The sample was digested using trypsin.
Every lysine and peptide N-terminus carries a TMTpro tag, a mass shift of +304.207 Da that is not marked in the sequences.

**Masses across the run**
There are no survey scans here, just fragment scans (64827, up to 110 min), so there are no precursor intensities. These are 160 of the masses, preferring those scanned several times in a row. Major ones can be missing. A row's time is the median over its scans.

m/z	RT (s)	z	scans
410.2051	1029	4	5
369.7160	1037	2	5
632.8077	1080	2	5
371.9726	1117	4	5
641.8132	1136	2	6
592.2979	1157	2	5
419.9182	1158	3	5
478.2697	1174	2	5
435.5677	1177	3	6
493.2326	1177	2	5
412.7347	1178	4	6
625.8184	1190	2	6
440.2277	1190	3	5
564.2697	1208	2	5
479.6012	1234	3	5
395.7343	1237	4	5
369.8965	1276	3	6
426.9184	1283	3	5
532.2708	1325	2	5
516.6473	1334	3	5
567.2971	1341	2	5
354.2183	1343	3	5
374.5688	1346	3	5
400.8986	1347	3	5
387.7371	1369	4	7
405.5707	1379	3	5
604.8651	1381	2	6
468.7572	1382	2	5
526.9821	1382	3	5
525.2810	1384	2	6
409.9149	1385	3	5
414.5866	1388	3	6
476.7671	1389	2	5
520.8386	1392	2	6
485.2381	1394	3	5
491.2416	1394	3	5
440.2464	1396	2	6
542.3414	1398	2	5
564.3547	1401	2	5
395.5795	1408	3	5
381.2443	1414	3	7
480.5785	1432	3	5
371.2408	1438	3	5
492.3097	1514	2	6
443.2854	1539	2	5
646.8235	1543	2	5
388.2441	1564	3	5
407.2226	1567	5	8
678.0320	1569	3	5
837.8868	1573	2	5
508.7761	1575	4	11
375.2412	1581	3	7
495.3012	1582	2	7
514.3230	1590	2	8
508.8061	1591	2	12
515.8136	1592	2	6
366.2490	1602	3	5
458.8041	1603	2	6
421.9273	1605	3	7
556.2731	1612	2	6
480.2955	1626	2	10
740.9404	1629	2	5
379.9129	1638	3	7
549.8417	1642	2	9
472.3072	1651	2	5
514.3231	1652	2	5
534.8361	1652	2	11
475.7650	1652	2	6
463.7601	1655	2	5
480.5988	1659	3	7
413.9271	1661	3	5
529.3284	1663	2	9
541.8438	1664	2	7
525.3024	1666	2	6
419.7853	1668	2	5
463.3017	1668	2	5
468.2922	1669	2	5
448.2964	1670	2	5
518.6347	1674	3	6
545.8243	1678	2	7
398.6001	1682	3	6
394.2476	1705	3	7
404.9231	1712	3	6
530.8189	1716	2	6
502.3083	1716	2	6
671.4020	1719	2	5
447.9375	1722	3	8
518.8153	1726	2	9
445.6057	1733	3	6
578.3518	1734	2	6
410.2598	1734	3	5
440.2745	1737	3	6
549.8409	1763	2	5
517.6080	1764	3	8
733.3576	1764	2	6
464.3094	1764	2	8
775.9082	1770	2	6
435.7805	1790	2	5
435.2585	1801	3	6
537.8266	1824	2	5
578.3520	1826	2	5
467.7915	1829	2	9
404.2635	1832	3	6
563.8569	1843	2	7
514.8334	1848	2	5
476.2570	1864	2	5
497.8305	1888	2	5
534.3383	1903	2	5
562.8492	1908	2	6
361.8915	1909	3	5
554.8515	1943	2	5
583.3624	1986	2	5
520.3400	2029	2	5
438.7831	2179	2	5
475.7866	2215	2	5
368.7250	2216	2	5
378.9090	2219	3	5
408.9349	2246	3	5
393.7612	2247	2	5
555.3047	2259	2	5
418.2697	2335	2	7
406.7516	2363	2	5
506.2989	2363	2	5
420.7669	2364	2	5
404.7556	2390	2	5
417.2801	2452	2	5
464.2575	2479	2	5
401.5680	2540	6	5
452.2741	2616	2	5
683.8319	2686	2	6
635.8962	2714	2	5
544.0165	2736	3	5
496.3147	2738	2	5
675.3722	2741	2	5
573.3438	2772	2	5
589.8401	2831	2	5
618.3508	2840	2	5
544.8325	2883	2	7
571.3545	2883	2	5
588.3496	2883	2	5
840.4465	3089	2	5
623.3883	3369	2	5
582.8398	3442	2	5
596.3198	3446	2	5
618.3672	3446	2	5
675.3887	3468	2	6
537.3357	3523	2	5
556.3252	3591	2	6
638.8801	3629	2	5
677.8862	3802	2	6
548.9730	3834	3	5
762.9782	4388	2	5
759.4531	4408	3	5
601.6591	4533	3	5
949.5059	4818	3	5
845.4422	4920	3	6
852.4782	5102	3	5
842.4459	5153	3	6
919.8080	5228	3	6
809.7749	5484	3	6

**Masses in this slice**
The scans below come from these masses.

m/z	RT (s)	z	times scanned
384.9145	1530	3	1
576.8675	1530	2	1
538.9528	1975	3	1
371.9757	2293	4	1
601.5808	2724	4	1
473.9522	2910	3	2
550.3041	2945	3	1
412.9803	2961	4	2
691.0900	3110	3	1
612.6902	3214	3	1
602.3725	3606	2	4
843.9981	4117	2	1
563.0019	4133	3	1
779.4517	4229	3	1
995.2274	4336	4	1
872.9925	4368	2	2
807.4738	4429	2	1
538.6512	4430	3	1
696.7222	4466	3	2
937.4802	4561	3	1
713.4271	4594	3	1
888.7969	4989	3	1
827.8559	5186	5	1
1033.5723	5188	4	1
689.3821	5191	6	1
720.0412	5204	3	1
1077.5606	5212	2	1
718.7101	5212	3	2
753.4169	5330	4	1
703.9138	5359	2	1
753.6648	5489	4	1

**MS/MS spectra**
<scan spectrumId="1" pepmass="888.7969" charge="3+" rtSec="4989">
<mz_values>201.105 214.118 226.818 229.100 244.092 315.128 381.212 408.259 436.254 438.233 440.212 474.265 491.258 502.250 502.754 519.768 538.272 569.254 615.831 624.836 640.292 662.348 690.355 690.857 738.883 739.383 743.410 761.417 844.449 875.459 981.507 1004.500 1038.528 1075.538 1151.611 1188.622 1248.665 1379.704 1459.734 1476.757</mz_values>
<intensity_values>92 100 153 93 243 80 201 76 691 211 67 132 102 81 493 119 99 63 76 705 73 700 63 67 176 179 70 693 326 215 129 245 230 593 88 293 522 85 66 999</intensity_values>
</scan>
Top candidate: MPEVNEAIPMPLGHGALEIGER
Reliability: 99%
Assigned peaks: internal PM-CO (201.11); internal VN (214.12); internal PM (229.10); internal NE (244.09); internal NEA (315.13); a1 (408.26); b1 (436.25); internal PEVN (440.21); y4 (474.27); y9(2+) (491.26); y10(2+) (519.77); internal PEVNE (569.25); y12-H2O(2+) (615.83); y12(2+) (624.84); internal PEVNEA (640.29); b3 (662.35); y13(2+) (690.36); y13(2+) iso1 (690.86); y14(2+) (738.88); y14(2+) iso1 (739.38); b4-H2O (743.41); b4 (761.42); y8 (844.45); b5 (875.46); y9 (981.51); b6 (1004.50); y10 (1038.53); b7 (1075.54); y11 (1151.61); b8 (1188.62); y12 (1248.67); y13 (1379.70); y14-NH3 (1459.73); y14 (1476.76)

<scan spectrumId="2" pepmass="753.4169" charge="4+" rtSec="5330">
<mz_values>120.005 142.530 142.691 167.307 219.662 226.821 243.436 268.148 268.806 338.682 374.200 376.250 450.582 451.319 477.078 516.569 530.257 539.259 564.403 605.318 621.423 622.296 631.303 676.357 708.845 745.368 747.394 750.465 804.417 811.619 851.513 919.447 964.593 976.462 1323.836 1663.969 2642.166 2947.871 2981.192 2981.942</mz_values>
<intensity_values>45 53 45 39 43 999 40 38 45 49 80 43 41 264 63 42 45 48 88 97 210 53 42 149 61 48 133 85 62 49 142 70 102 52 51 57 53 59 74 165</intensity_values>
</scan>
Top candidate: ANDAAGDGTTTATVLAQAIITEGLK
Reliability: 99%
Assigned peaks: b1 (376.25); y1 (451.32); y2 (564.40); b3 (605.32); y3 (621.42); b4 (676.36); b5 (747.39); y4 (750.47); b6 (804.42); y5 (851.51); b7 (919.45); y6 (964.59); b8 (976.46)

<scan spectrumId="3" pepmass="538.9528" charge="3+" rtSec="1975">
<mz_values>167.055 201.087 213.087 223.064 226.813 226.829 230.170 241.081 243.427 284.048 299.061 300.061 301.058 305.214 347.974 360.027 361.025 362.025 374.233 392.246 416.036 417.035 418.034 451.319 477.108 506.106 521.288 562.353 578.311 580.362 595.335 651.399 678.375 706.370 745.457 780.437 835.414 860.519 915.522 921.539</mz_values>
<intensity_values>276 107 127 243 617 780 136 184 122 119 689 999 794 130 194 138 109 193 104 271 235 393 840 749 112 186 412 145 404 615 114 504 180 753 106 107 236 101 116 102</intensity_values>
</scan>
Top candidate: SQ[+0.9840]GQEEAEK
Reliability: 99%
Assigned peaks: tag ion (305.21); b1 (392.25); y1 (451.32); b2 (521.29); y2-H2O (562.35); b3 (578.31); y2 (580.36); y3 (651.40); a4 (678.38); b4 (706.37); y4 (780.44); b5 (835.41)

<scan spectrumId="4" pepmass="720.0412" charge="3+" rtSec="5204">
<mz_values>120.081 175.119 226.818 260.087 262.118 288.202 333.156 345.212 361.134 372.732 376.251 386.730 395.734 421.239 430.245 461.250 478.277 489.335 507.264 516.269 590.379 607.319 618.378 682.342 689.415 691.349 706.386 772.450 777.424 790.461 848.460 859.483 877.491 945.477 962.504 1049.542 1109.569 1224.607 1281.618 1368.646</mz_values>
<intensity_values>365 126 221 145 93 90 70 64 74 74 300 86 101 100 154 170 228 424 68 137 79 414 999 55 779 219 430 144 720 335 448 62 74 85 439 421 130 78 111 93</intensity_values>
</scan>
Top candidate: ALEATSGDFNAAVEW[+3.9949]LR
Reliability: 90%
Assigned peaks: Imm-F (120.08); y1 (175.12); internal SGD (260.09); internal FN (262.12); y2 (288.20); internal FNA (333.16); internal TSGD (361.13); b1 (376.25); y3-NH3 (461.25); y3 (478.28); b2 (489.34); a3 (590.38); y4 (607.32); b3 (618.38); b4 (689.42); y5 (706.39); b5-H2O (772.45); y6 (777.42); b5 (790.46); y7 (848.46); b6-H2O (859.48); b6 (877.49); y8-NH3 (945.48); y8 (962.50); b8 (1049.54); y9 (1109.57); y10 (1224.61); y11 (1281.62); y12 (1368.65)

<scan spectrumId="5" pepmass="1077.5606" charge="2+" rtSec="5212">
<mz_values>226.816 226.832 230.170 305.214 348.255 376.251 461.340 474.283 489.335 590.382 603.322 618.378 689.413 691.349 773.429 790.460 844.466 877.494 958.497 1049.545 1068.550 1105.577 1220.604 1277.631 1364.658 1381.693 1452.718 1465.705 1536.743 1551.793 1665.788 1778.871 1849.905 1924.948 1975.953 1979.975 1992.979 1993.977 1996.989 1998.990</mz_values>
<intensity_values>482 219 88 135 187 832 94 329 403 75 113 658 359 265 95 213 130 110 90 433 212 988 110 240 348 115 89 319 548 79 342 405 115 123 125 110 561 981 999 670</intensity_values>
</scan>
Against scan 4, the neutral mass is about 4.00 Da lighter. The peaks in common include that scan's b1, b2, b3, b4, b5, b6 and b8. Moved by the same mass: scan 4's y3 to 474.28, y4 to 603.32, y6 to 773.43, y7 to 844.47, y9 to 1105.58.
Top candidate: ALEATSGDFNAAVEWLR
Reliability: 99%
Assigned peaks: tag ion (305.21); a1 (348.26); b1 (376.25); a2 (461.34); y3 (474.28); b2 (489.34); a3 (590.38); y4 (603.32); b3 (618.38); b4 (689.41); y6 (773.43); b5 (790.46); y7 (844.47); b6 (877.49); b8 (1049.55); p-H2O(2+) (1068.55); y9 (1105.58); y10 (1220.60); y11 (1277.63); y12 (1364.66); b11 (1381.69); b12 (1452.72); y13 (1465.71); y14 (1536.74); b13 (1551.79); y15 (1665.79); y16 (1778.87); b15-NH3 (1849.91)

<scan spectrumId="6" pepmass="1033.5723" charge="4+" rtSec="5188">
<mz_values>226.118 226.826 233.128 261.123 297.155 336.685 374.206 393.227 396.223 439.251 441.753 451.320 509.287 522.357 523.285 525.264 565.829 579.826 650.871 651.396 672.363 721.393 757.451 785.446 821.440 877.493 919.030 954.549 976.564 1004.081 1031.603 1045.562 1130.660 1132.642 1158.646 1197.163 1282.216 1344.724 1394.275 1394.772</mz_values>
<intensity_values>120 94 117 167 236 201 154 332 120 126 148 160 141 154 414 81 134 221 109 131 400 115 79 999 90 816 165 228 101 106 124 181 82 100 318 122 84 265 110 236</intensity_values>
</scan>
Top candidate: THEIPYIWPQAVEQQVAGLKEEVPEEAK
Reliability: 99%
Assigned peaks: internal PQ (226.12); internal PY-CO (233.13); internal PY (261.12); internal PQA (297.16); b3(2+) (336.69); internal IPY (374.21); b4(2+) (393.23); internal PQAV (396.22); y5(2+) (439.25); b5(2+) (441.75); y1 (451.32); y2 (522.36); b6(2+) (523.29); internal PQAVE (525.26); b7(2+) (579.83); y3 (651.40); b3 (672.36); b9(2+) (721.39); a4 (757.45); b4 (785.45); y5 (877.49); y11(2+) (919.03); y12(2+) (954.55); y6 (976.56); y13(2+) (1004.08); b6 (1045.56); b7 (1158.65); b8 (1344.72); y20(2+) (1394.28); y20(2+) iso1 (1394.77)

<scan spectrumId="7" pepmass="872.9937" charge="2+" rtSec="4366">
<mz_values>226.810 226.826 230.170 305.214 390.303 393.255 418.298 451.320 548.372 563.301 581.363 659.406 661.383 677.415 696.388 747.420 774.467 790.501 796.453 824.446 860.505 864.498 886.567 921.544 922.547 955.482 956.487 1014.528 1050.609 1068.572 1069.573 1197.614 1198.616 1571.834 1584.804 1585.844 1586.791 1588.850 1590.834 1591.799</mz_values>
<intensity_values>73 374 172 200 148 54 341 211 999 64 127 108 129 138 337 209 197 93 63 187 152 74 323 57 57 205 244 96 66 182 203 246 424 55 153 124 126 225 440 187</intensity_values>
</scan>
Top candidate: LYDQMLEPK
Reliability: 99%
Assigned peaks: tag ion (305.21); a1 (390.30); b1 (418.30); y1 (451.32); y2 (548.37); b2 (581.36); y3-H2O (659.41); y3 (677.42); b3 (696.39); y4 (790.50); a4 (796.45); b4 (824.45); y5 (921.54); y5 iso1 (922.55); b5 (955.48); b5 iso1 (956.49); b6 (1068.57); b6 iso1 (1069.57); b7 (1197.61)

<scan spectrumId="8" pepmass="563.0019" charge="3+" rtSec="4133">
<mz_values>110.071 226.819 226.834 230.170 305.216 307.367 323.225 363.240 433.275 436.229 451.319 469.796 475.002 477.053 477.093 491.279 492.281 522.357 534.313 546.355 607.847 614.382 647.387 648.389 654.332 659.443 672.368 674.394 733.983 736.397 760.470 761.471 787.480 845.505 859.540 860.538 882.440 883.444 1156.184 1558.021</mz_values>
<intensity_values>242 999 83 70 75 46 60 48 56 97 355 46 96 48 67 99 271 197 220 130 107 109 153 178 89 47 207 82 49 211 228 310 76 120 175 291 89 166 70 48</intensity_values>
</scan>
Top candidate: QILEGVEYK
Reliability: 90%
Assigned peaks: tag ion (305.22); b1 (433.28); y1 (451.32); b2 (546.36); y2 (614.38); b3 (659.44); b5 (845.51)

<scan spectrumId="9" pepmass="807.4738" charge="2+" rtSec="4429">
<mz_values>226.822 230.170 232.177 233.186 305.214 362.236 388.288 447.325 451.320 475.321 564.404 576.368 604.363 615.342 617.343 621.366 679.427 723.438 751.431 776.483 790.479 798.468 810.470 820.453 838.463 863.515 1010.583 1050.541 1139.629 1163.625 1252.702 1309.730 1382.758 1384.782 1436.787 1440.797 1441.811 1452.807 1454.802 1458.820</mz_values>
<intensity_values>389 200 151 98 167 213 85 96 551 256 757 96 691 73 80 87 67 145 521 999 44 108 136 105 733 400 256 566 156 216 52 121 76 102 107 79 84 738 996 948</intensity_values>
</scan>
Top candidate: GLEFSPDLK
Reliability: 99%
Assigned peaks: tag ion (305.21); b1 (362.24); a2 (447.33); y1 (451.32); b2 (475.32); y2 (564.40); a3 (576.37); b3 (604.36); y3 (679.43); a4 (723.44); b4 (751.43); y4 (776.48); p-H2O(2+) (798.47); a5 (810.47); b5-H2O (820.45); b5 (838.46); y5 (863.52); y6 (1010.58); b7 (1050.54); y7 (1139.63); b8 (1163.63); y8 (1252.70)

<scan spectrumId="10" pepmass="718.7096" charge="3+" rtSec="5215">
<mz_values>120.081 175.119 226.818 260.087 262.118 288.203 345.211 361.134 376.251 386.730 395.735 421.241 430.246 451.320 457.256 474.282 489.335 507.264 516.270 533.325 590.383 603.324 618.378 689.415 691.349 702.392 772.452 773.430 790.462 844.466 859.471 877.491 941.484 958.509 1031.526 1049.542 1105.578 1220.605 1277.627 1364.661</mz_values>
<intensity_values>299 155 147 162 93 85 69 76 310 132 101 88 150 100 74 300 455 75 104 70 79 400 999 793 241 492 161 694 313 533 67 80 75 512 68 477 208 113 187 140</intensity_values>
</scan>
The same neutral mass as scan 5, at another charge and at about the same time. Recurring here: that scan's y3, y4, y6, y7, y9, y10, y11 and y12.
Top candidate: ALEATSGDFNAAVEWLR
Reliability: 99%
Assigned peaks: Imm-F (120.08); y1 (175.12); internal SGD (260.09); internal FN (262.12); y2 (288.20); internal TSGD (361.13); b1 (376.25); y3-NH3 (457.26); y3 (474.28); b2 (489.34); a3 (590.38); y4 (603.32); b3 (618.38); b4 (689.42); y5 (702.39); b5-H2O (772.45); y6 (773.43); b5 (790.46); y7 (844.47); b6 (877.49); y8-NH3 (941.48); y8 (958.51); b8-H2O (1031.53); b8 (1049.54); y9 (1105.58); y10 (1220.61); y11 (1277.63); y12 (1364.66)

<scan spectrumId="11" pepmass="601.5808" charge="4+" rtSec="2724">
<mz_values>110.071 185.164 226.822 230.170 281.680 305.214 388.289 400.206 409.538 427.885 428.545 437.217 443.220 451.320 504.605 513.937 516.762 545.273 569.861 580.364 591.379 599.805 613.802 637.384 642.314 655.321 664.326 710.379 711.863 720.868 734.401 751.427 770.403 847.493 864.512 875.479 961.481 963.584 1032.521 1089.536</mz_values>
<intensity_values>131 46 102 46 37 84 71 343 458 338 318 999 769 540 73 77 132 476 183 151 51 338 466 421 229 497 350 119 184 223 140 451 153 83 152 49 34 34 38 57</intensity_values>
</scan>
Top candidate: YQGGHNAGHTLVINGEK
Reliability: 99%
Assigned peaks: Imm-H (110.07); y2-H2O(2+) (281.68); tag ion (305.21); b9(3+) (409.54); b10(3+) (443.22); y1 (451.32); b12(3+) (513.94); b7(2+) (516.76); b8(2+) (545.27); y2 (580.36); b9(2+) (613.80); y3 (637.38); b10-H2O(2+) (655.32); b10(2+) (664.33); b4 (710.38); b11-H2O(2+) (711.86); b11(2+) (720.87); y4-NH3 (734.40); y4 (751.43); b12(2+) (770.40); y5 (864.51); b6 (961.48); y6 (963.58); b7 (1032.52); b8 (1089.54)

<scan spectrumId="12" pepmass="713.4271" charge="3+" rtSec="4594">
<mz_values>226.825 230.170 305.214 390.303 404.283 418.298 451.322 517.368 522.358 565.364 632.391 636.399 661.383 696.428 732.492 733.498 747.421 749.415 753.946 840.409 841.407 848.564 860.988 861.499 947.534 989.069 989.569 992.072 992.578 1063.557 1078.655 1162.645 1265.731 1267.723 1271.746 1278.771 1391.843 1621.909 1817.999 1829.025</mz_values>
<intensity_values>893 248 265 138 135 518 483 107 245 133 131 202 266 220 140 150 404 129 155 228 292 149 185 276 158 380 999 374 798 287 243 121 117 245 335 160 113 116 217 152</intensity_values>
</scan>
Top candidate: IVDDISITEAAVKR
Reliability: 99%
Assigned peaks: tag ion (305.21); a1 (390.30); b1 (418.30); b2 (517.37); b3 (632.39); y10(2+) (696.43); b4 (747.42); y11(2+) (753.95); y5 (848.56); y13(2+) (860.99); b6 (947.53); y7 (1078.66); y9 (1278.77); y10 (1391.84); y12 (1621.91)
Another precursor seems to contribute: IDQLSSDVQTLNAK (3+), giving y1 (451.32); y2 (522.36); y3 (636.40); b3 (661.38); b5 (861.50); b7 (1063.56)

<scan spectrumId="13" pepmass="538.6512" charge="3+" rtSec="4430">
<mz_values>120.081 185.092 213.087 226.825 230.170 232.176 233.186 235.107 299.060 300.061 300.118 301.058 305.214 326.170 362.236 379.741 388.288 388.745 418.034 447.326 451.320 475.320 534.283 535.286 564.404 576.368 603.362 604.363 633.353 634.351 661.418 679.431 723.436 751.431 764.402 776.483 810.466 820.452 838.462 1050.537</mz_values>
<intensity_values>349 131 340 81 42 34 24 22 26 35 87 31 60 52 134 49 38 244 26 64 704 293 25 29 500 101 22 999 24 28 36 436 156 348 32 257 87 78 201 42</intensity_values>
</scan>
The same neutral mass as scan 9, at another charge and at about the same time. The peaks in common include scan 9's b3, b4, b5, b7, y1, y2, y3 and y4.
Top candidate: GLEFSPDLK
Reliability: 99%
Assigned peaks: Imm-F (120.08); internal SP (185.09); internal PD (213.09); internal FS (235.11); internal SPD (300.12); tag ion (305.21); internal PDL (326.17); b1 (362.24); y4-H2O(2+) (379.74); y4(2+) (388.75); a2 (447.33); y1 (451.32); b2 (475.32); y2 (564.40); a3 (576.37); b3 (604.36); y3-H2O (661.42); y3 (679.43); a4 (723.44); b4 (751.43); y4 (776.48); a5 (810.47); b5-H2O (820.45); b5 (838.46); b7 (1050.54)

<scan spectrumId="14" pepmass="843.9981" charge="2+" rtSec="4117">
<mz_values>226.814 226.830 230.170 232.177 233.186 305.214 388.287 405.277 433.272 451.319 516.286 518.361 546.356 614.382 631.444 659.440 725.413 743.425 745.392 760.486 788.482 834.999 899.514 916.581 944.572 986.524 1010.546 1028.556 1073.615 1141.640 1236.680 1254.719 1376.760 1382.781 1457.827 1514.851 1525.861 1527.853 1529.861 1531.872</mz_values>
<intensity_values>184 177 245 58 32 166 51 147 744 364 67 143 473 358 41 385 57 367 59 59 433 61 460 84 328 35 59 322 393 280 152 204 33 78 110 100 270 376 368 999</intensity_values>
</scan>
Same neutral mass as scan 8, at another charge and at about the same time. Shared peaks include that scan's b1, b2, b3, y1 and y2.
Top candidate: QILEGVEYK
Reliability: 99%
Assigned peaks: tag ion (305.21); a1 (405.28); b1 (433.27); y1 (451.32); a2 (518.36); b2 (546.36); y2 (614.38); a3 (631.44); b3 (659.44); y3-H2O (725.41); y3 (743.43); a4 (760.49); b4 (788.48); p-H2O(2+) (835.00); y5 (899.51); a6 (916.58); b6 (944.57); y6-H2O (1010.55); y6 (1028.56); b7 (1073.62); y7 (1141.64); b8 (1236.68); y8 (1254.72)

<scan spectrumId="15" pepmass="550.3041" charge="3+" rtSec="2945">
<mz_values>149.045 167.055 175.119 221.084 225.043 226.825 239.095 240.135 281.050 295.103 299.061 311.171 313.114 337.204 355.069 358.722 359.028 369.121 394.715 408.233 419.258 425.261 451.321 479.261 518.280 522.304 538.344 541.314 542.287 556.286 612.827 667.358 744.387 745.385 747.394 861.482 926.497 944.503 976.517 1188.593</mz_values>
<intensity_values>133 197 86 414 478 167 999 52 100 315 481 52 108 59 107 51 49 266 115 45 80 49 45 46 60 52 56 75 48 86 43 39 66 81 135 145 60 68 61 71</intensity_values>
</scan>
Top candidate: RPDDWHLHLR
Reliability: 90%
Assigned peaks: y1 (175.12); b3(2+) (337.20); b4(2+) (394.72); y3-NH3 (408.23); y3 (425.26); y4 (538.34); b6(2+) (556.29); b7(2+) (612.83); y6 (861.48); y7 (976.52); y9 (1188.59)

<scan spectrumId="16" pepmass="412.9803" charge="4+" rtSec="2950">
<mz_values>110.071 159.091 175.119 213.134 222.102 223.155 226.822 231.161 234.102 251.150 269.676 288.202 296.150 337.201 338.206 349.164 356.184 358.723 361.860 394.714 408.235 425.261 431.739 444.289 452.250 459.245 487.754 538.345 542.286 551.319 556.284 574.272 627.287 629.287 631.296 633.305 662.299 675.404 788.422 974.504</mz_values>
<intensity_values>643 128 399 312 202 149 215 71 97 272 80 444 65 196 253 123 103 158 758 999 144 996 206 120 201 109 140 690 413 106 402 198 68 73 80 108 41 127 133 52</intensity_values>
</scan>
The same neutral mass as scan 15, at another charge and at about the same time. Shared peaks include that scan's b3(2+), b4(2+), b6(2+), y1, y3 and y4.
Top candidate: RPDDWHLHLR
Reliability: 99%
Assigned peaks: Imm-H (110.07); Imm-W (159.09); y1 (175.12); y3(2+) (213.13); internal HL-CO (223.16); b1(2+) (231.16); internal HL (251.15); y4(2+) (269.68); y2 (288.20); b3(2+) (337.20); y5(2+) (338.21); b4(2+) (394.71); y3-NH3 (408.24); y3 (425.26); b5(2+) (487.75); y4 (538.35); b6(2+) (556.28); y5 (675.40); b4 (788.42); b5 (974.50)

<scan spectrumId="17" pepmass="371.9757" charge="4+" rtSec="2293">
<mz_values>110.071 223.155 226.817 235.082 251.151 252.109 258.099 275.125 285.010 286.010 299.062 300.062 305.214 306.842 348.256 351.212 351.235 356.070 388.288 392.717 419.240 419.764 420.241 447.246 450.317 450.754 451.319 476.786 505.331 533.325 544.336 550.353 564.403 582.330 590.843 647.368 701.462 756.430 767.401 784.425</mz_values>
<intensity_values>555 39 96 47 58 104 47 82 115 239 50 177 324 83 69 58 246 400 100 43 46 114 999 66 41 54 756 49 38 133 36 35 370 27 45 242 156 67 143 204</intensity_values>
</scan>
Top candidate: DLNHHLK
Reliability: 99%
Assigned peaks: Imm-H (110.07); internal HL-CO (223.16); internal HL (251.15); internal NH (252.11); internal HH (275.13); tag ion (305.21); y3(2+) (351.24); b4(2+) (392.72); y4(2+) (419.76); b1 (420.24); y1 (451.32); y5(2+) (476.79); a2 (505.33); b2 (533.33); y2 (564.40); b3 (647.37); y3 (701.46); a4 (756.43); b4-NH3 (767.40); b4 (784.43)

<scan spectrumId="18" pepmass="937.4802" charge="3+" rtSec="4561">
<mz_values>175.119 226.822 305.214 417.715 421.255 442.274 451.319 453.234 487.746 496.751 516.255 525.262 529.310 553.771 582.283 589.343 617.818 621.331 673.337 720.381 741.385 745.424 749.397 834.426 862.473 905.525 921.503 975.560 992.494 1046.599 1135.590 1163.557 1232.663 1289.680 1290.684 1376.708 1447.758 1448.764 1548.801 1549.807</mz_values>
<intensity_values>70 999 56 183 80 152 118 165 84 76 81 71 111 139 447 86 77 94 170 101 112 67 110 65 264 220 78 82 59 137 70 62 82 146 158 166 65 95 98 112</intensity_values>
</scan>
Top candidate: HFMNASGGGVTASGGEAILQAEFVR
Reliability: 99%
Assigned peaks: y1 (175.12); tag ion (305.21); b4(2+) (417.72); y3 (421.26); b1 (442.27); b5(2+) (453.23); b6-H2O(2+) (487.75); b6(2+) (496.75); b7-H2O(2+) (516.26); b7(2+) (525.26); b8(2+) (553.77); b9(2+) (582.28); b2 (589.34); y5 (621.33); b11-H2O(2+) (673.34); b3 (720.38); y6 (749.40); b4 (834.43); y7 (862.47); y8 (975.56); b6 (992.49); y9 (1046.60); b9 (1163.56); y11 (1232.66); y12 (1289.68); y12 iso1 (1290.68); y13 (1376.71); y14 (1447.76); y14 iso1 (1448.76); y15 (1548.80); y15 iso1 (1549.81)

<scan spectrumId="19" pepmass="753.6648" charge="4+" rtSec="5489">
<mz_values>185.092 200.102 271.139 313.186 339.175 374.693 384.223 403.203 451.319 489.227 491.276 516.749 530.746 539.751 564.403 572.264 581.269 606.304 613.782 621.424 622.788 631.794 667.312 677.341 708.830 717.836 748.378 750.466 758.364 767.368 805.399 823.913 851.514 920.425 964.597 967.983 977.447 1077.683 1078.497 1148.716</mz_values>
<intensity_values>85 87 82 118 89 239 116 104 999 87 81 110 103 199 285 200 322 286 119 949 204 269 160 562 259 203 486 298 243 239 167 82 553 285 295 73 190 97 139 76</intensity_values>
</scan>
Against scan 2, this peptide measures about 0.99 Da heavier. The peaks in common include that scan's y1, y2, y3, y4, y5 and y6. Moved by the same mass: that scan's b3 to 606.30, b4 to 677.34, b5 to 748.38, b6 to 805.40, b7 to 920.43.
Top candidate: AN[+0.9840]DAAGDGTTTATVLAQAIITEGLK
Reliability: 98%
Assigned peaks: internal AQ (200.10); internal AQA (271.14); internal LAQ (313.19); internal LAQA (384.22); y1 (451.32); b2 (491.28); y2 (564.40); b3 (606.30); y3 (621.42); b4 (677.34); b5 (748.38); y4 (750.47); b6 (805.40); y5 (851.51); b7 (920.43); y6 (964.60); b8 (977.45); y7 (1077.68); b9 (1078.50); y8 (1148.72)

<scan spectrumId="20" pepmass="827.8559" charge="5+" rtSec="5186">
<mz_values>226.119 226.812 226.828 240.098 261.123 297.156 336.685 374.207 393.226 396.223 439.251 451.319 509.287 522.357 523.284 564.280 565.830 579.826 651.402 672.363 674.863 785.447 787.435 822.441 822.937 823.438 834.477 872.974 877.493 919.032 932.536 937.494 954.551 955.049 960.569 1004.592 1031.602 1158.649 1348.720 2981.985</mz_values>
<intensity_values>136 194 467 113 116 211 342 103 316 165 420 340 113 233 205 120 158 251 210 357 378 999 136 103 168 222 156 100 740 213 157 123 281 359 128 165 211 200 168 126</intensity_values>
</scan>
Top candidate: THEIPYIW[+3.9949]PQAVEQQVAGLKEEVPEEAK
Reliability: 40%
Assigned peaks: internal PQ (226.12); internal PY (261.12); internal PQA (297.16); b3(2+) (336.69); internal IPY (374.21); b4(2+) (393.23); internal PQAV (396.22); y5(2+) (439.25); y1 (451.32); y2 (522.36); b6(2+) (523.28); internal PYIW[+3.9949] (564.28); b7(2+) (579.83); y3 (651.40); b3 (672.36); b8(2+) (674.86); b4 (785.45); b11(2+) (822.94); b11(2+) iso1 (823.44); y5 (877.49); y11(2+) (919.03); y12(2+) (954.55); y12(2+) iso1 (955.05); b7 (1158.65); b8 (1348.72)

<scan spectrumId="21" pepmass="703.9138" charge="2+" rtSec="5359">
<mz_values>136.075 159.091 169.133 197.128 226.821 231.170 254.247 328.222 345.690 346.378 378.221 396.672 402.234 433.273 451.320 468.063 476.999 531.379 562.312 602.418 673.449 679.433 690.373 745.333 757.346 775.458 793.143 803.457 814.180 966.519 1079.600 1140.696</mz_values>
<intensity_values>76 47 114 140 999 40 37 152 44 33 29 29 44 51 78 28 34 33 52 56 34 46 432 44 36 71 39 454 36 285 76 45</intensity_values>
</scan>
Top candidate: GAEQIYIPVL
Reliability: 99%
Assigned peaks: Imm-Y (136.08); internal PV-CO (169.13); internal PV (197.13); y2 (231.17); y3 (328.22); b2 (433.27); b3 (562.31); b4 (690.37); a5 (775.46); b5 (803.46); b6 (966.52); b7 (1079.60)

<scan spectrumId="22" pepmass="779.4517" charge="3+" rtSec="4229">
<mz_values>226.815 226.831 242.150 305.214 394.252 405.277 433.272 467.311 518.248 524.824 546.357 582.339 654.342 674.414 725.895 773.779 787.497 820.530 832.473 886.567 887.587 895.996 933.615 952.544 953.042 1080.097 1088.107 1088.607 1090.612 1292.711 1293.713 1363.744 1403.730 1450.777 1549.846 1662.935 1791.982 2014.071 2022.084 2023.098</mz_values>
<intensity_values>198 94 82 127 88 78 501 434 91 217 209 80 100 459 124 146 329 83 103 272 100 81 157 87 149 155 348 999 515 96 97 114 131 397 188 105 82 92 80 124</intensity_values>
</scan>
Top candidate: QLQLVSAEDDLAAAKR
Reliability: 99%
Assigned peaks: internal LQ (242.15); tag ion (305.21); a1 (405.28); b1 (433.27); y6(2+) (467.31); y7(2+) (524.82); b2 (546.36); y8(2+) (582.34); b3 (674.41); y11(2+) (725.90); p-NH3(3+) (773.78); b4 (787.50); y5 (820.53); b5 (886.57); y14(2+) (896.00); y6 (933.62); y15(2+) (952.54); y15(2+) iso1 (953.04); y9 (1292.71); y9 iso1 (1293.71); y10 (1363.74); b10 (1403.73); y11 (1450.78); y12 (1549.85); y13 (1662.94)

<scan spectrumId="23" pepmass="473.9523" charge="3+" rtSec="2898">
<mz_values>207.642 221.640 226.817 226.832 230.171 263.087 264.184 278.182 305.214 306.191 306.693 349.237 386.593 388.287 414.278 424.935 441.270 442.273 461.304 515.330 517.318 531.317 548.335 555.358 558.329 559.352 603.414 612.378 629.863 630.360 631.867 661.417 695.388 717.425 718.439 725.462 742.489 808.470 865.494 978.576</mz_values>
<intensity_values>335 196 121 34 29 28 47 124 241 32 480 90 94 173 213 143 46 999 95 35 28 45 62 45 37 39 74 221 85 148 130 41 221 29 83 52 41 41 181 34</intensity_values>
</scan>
Top candidate: HLGLKDE
Reliability: 99%
Assigned peaks: b1(2+) (221.64); y2 (263.09); b2(2+) (278.18); tag ion (305.21); b3(2+) (306.69); a1 (414.28); b1 (442.27); internal KD (548.34); b2 (555.36); internal GLK (603.41); b3 (612.38); internal LKD (661.42); y3 (695.39); internal GLKD (718.44); b4 (725.46); y4 (808.47); y5 (865.49); y6 (978.58)

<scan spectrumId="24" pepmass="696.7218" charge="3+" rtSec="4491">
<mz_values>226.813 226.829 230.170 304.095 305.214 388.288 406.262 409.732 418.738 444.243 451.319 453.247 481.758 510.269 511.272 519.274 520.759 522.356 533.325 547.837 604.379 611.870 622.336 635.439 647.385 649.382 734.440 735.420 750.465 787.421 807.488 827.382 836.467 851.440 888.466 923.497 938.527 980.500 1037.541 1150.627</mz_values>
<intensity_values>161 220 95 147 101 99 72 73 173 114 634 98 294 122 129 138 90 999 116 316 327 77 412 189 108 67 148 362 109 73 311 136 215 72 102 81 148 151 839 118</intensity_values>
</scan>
Top candidate: TTDLTSGGIMGDIAK
Reliability: 99%
Assigned peaks: internal MGD (304.10); tag ion (305.21); b1 (406.26); y1 (451.32); y2 (522.36); b3 (622.34); y3 (635.44); b4 (735.42); y4 (750.47); y5 (807.49); b5 (836.47); b6 (923.50); y6 (938.53); b8 (1037.54); b9 (1150.63)

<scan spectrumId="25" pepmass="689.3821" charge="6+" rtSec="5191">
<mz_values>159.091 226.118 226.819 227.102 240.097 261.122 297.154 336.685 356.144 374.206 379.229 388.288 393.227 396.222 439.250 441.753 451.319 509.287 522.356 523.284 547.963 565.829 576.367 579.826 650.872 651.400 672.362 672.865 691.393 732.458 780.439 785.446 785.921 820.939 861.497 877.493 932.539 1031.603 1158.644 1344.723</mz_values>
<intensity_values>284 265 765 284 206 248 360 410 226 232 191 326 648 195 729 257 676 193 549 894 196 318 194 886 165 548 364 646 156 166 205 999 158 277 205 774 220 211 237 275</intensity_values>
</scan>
Same neutral mass as scan 6, at another charge and at about the same time. Recurring here: scan 6's b7, b7(2+), b8, y1, y2, y3, y5 and y5(2+).
Top candidate: THEIPYIWPQAVEQQVAGLKEEVPEEAK
Reliability: 90%
Assigned peaks: Imm-W (159.09); internal PQ (226.12); internal PE (227.10); internal PY (261.12); internal PQA (297.15); b3(2+) (336.69); internal PEE (356.14); internal IPY (374.21); b4(2+) (393.23); internal PQAV (396.22); y5(2+) (439.25); b5(2+) (441.75); y1 (451.32); y2 (522.36); b6(2+) (523.28); b7(2+) (579.83); y3 (651.40); b3 (672.36); b8(2+) (672.87); internal KEE (691.39); internal GLKE (732.46); y4 (780.44); b4 (785.45); b11(2+) (820.94); y5 (877.49); b7 (1158.64); b8 (1344.72)

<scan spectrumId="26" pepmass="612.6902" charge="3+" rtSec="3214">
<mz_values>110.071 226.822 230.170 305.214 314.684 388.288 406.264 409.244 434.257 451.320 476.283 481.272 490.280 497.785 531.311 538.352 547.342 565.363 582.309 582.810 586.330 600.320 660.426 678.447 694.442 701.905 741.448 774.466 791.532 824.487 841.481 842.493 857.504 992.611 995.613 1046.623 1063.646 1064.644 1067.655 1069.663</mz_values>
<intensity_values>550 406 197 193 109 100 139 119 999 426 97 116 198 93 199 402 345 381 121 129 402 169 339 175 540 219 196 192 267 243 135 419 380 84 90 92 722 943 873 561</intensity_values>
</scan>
Top candidate: EPPLTHYGVSK
Reliability: 99%
Assigned peaks: Imm-H (110.07); tag ion (305.21); a1 (406.26); internal PPLT (409.24); b1 (434.26); y1 (451.32); b6-H2O(2+) (481.27); b6(2+) (490.28); y6(2+) (497.79); b2 (531.31); y2 (538.35); b8(2+) (600.32); y4 (694.44); y10(2+) (701.91); b4 (741.45); b5-H2O (824.49); b5 (842.49); y5 (857.50)

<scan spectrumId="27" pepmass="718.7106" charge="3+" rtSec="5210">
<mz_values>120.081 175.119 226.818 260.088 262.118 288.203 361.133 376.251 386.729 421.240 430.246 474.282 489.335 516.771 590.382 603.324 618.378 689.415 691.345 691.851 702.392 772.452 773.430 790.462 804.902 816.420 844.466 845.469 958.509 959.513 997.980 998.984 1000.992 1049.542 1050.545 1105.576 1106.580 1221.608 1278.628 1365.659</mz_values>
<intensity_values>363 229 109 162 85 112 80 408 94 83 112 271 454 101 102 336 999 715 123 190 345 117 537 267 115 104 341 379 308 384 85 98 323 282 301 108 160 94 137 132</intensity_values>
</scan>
Same precursor as scan 10 and at about the same time. Shared peaks include that scan's y2, y3, y4, y5, y6, y7, y8 and y9.
Top candidate: ALEATSGDFNAAVEWLR
Reliability: 99%
Assigned peaks: Imm-F (120.08); y1 (175.12); internal SGD (260.09); internal FN (262.12); y2 (288.20); internal TSGD (361.13); b1 (376.25); y3 (474.28); b2 (489.34); a3 (590.38); y4 (603.32); b3 (618.38); b4 (689.42); y5 (702.39); b5-H2O (772.45); y6 (773.43); b5 (790.46); y7 (844.47); y8 (958.51); b8 (1049.54); b8 iso1 (1050.55); y9 (1105.58)

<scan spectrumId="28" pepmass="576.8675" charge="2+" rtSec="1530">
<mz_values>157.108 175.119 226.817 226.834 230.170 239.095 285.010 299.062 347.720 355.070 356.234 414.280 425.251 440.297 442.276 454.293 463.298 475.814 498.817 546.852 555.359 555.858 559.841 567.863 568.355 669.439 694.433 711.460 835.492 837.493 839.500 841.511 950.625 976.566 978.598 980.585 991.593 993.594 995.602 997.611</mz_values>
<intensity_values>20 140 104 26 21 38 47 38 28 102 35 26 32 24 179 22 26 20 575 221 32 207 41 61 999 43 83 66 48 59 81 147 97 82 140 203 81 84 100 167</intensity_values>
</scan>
Top candidate: HLRPVAR
Reliability: 95%
Assigned peaks: y1-H2O (157.11); y1 (175.12); y6-NH3(2+) (347.72); y6(2+) (356.23); a1 (414.28); y4-NH3 (425.25); b1 (442.28); b5(2+) (454.29); b2 (555.36); p-H2O(2+) (567.86); p-NH3(2+) (568.36); b3-NH3 (694.43); b3 (711.46); a6 (950.63); b6 (978.60)

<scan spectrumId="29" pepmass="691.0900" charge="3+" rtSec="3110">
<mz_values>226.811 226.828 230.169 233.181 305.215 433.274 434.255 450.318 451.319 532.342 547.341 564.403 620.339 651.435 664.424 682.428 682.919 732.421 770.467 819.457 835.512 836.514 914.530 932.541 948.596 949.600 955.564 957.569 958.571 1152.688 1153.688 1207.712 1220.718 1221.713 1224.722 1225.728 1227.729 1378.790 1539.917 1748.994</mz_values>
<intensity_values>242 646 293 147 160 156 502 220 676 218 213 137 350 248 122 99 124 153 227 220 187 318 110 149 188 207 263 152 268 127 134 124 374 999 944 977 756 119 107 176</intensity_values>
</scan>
Top candidate: QVPDTETKIK
Reliability: 90%
Assigned peaks: tag ion (305.22); b1 (433.27); y1 (451.32); b2 (532.34); y2 (564.40); y6(2+) (664.42); y8(2+) (770.47); y8 (1539.92)
Another precursor seems to contribute: EIGQSIK (2+), giving b2 (547.34); y3 (651.44); b4 (732.42); b5 (819.46); y5 (836.51); b6 (932.54); y6 (949.60)

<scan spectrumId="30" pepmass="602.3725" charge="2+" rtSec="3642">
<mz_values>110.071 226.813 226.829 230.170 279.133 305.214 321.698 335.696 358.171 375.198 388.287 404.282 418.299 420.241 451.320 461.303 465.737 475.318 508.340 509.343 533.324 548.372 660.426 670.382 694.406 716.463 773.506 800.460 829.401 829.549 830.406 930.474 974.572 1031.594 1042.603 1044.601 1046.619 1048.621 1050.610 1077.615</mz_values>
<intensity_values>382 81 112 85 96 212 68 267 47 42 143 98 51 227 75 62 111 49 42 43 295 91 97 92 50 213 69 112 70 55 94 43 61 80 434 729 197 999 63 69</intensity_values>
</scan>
Top candidate: VAQIIAER
Reliability: 90%
Assigned peaks: tag ion (305.21); y3-NH3 (358.17); y3 (375.20); b1 (404.28); b2 (475.32); b4 (716.46); y7 (800.46); b5 (829.55)

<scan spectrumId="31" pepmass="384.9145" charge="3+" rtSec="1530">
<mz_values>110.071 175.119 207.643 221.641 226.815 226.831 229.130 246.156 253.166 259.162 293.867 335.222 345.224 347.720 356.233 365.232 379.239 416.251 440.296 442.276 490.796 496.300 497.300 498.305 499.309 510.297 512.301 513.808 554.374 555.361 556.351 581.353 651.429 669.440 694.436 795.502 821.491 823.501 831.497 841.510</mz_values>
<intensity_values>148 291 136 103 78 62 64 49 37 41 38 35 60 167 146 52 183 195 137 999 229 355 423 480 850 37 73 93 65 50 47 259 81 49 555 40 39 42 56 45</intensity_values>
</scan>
Same neutral mass as scan 28, at another charge and at about the same time. Recurring here: scan 28's b1, b2 and y1.
Top candidate: HLRPVAR
Reliability: 99%
Assigned peaks: Imm-H (110.07); y1 (175.12); b1(2+) (221.64); y2-NH3 (229.13); y2 (246.16); y3 (345.22); b3-NH3(2+) (347.72); b3(2+) (356.23); p-NH3(3+) (379.24); b1 (442.28); b2 (555.36); y5-NH3 (581.35); b3-NH3 (694.44)

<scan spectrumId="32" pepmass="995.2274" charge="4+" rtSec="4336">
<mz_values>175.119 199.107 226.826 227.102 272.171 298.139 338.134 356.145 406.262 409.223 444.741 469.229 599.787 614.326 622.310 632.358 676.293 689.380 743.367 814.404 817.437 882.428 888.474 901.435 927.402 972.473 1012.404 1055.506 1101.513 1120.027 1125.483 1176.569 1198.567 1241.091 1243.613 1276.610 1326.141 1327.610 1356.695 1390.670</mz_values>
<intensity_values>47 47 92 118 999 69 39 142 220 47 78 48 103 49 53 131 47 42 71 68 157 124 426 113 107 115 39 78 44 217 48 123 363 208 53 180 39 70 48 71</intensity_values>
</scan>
Top candidate: TPEGQAPEEIIMDQHEEIEAVEPEASAEQVDPR
Reliability: 99%
Assigned peaks: y1 (175.12); internal PE-CO (199.11); internal PE (227.10); y2 (272.17); internal APE (298.14); internal PEE-H2O (338.13); internal PEE (356.15); b1 (406.26); internal PEEI (469.23); y11(2+) (599.79); y5 (614.33); b3 (632.36); b4 (689.38); y6 (743.37); y7 (814.40); b5 (817.44); b6 (888.47); y8 (901.44); y9 (972.47); b16(2+) (1055.51); y10 (1101.51); b17(2+) (1120.03); b18(2+) (1176.57); y11 (1198.57); b19(2+) (1241.09); b9 (1243.61); b20(2+) (1276.61); b21(2+) (1326.14); y12 (1327.61); b10 (1356.70); b22(2+) (1390.67)

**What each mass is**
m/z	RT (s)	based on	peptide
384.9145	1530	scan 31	HLRPVAR
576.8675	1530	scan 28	HLRPVAR
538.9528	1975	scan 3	SQ[+0.9840]GQEEAEK
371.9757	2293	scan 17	DLNHHLK
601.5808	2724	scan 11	YQGGHNAGHTLVINGEK
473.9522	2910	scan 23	HLGLKDE
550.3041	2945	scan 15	RPDDWHLHLR
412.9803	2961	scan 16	RPDDWHLHLR
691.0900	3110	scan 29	QVPDTETKIK
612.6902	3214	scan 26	EPPLTHYGVSK
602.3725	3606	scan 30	VAQIIAER
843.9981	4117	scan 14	QILEGVEYK
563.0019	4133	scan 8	QILEGVEYK
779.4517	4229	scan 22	QLQLVSAEDDLAAAKR
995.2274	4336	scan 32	TPEGQAPEEIIMDQHEEIEAVEPEASAEQVDPR
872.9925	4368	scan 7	LYDQMLEPK
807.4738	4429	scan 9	GLEFSPDLK
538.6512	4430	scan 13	GLEFSPDLK
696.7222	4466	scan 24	TTDLTSGGIMGDIAK
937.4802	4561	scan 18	HFMNASGGGVTASGGEAILQAEFVR
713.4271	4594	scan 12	IVDDISITEAAVKR
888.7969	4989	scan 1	MPEVNEAIPMPLGHGALEIGER
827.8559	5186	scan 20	THEIPYIW[+3.9949]PQAVEQQVAGLKEEVPEEAK (only a guess)
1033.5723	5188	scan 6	THEIPYIWPQAVEQQVAGLKEEVPEEAK
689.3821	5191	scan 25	THEIPYIWPQAVEQQVAGLKEEVPEEAK
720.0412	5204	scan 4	ALEATSGDFNAAVEW[+3.9949]LR
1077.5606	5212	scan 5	ALEATSGDFNAAVEWLR
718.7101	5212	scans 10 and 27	ALEATSGDFNAAVEWLR
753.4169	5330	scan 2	ANDAAGDGTTTATVLAQAIITEGLK
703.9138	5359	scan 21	GAEQIYIPVL
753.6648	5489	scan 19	AN[+0.9840]DAAGDGTTTATVLAQAIITEGLK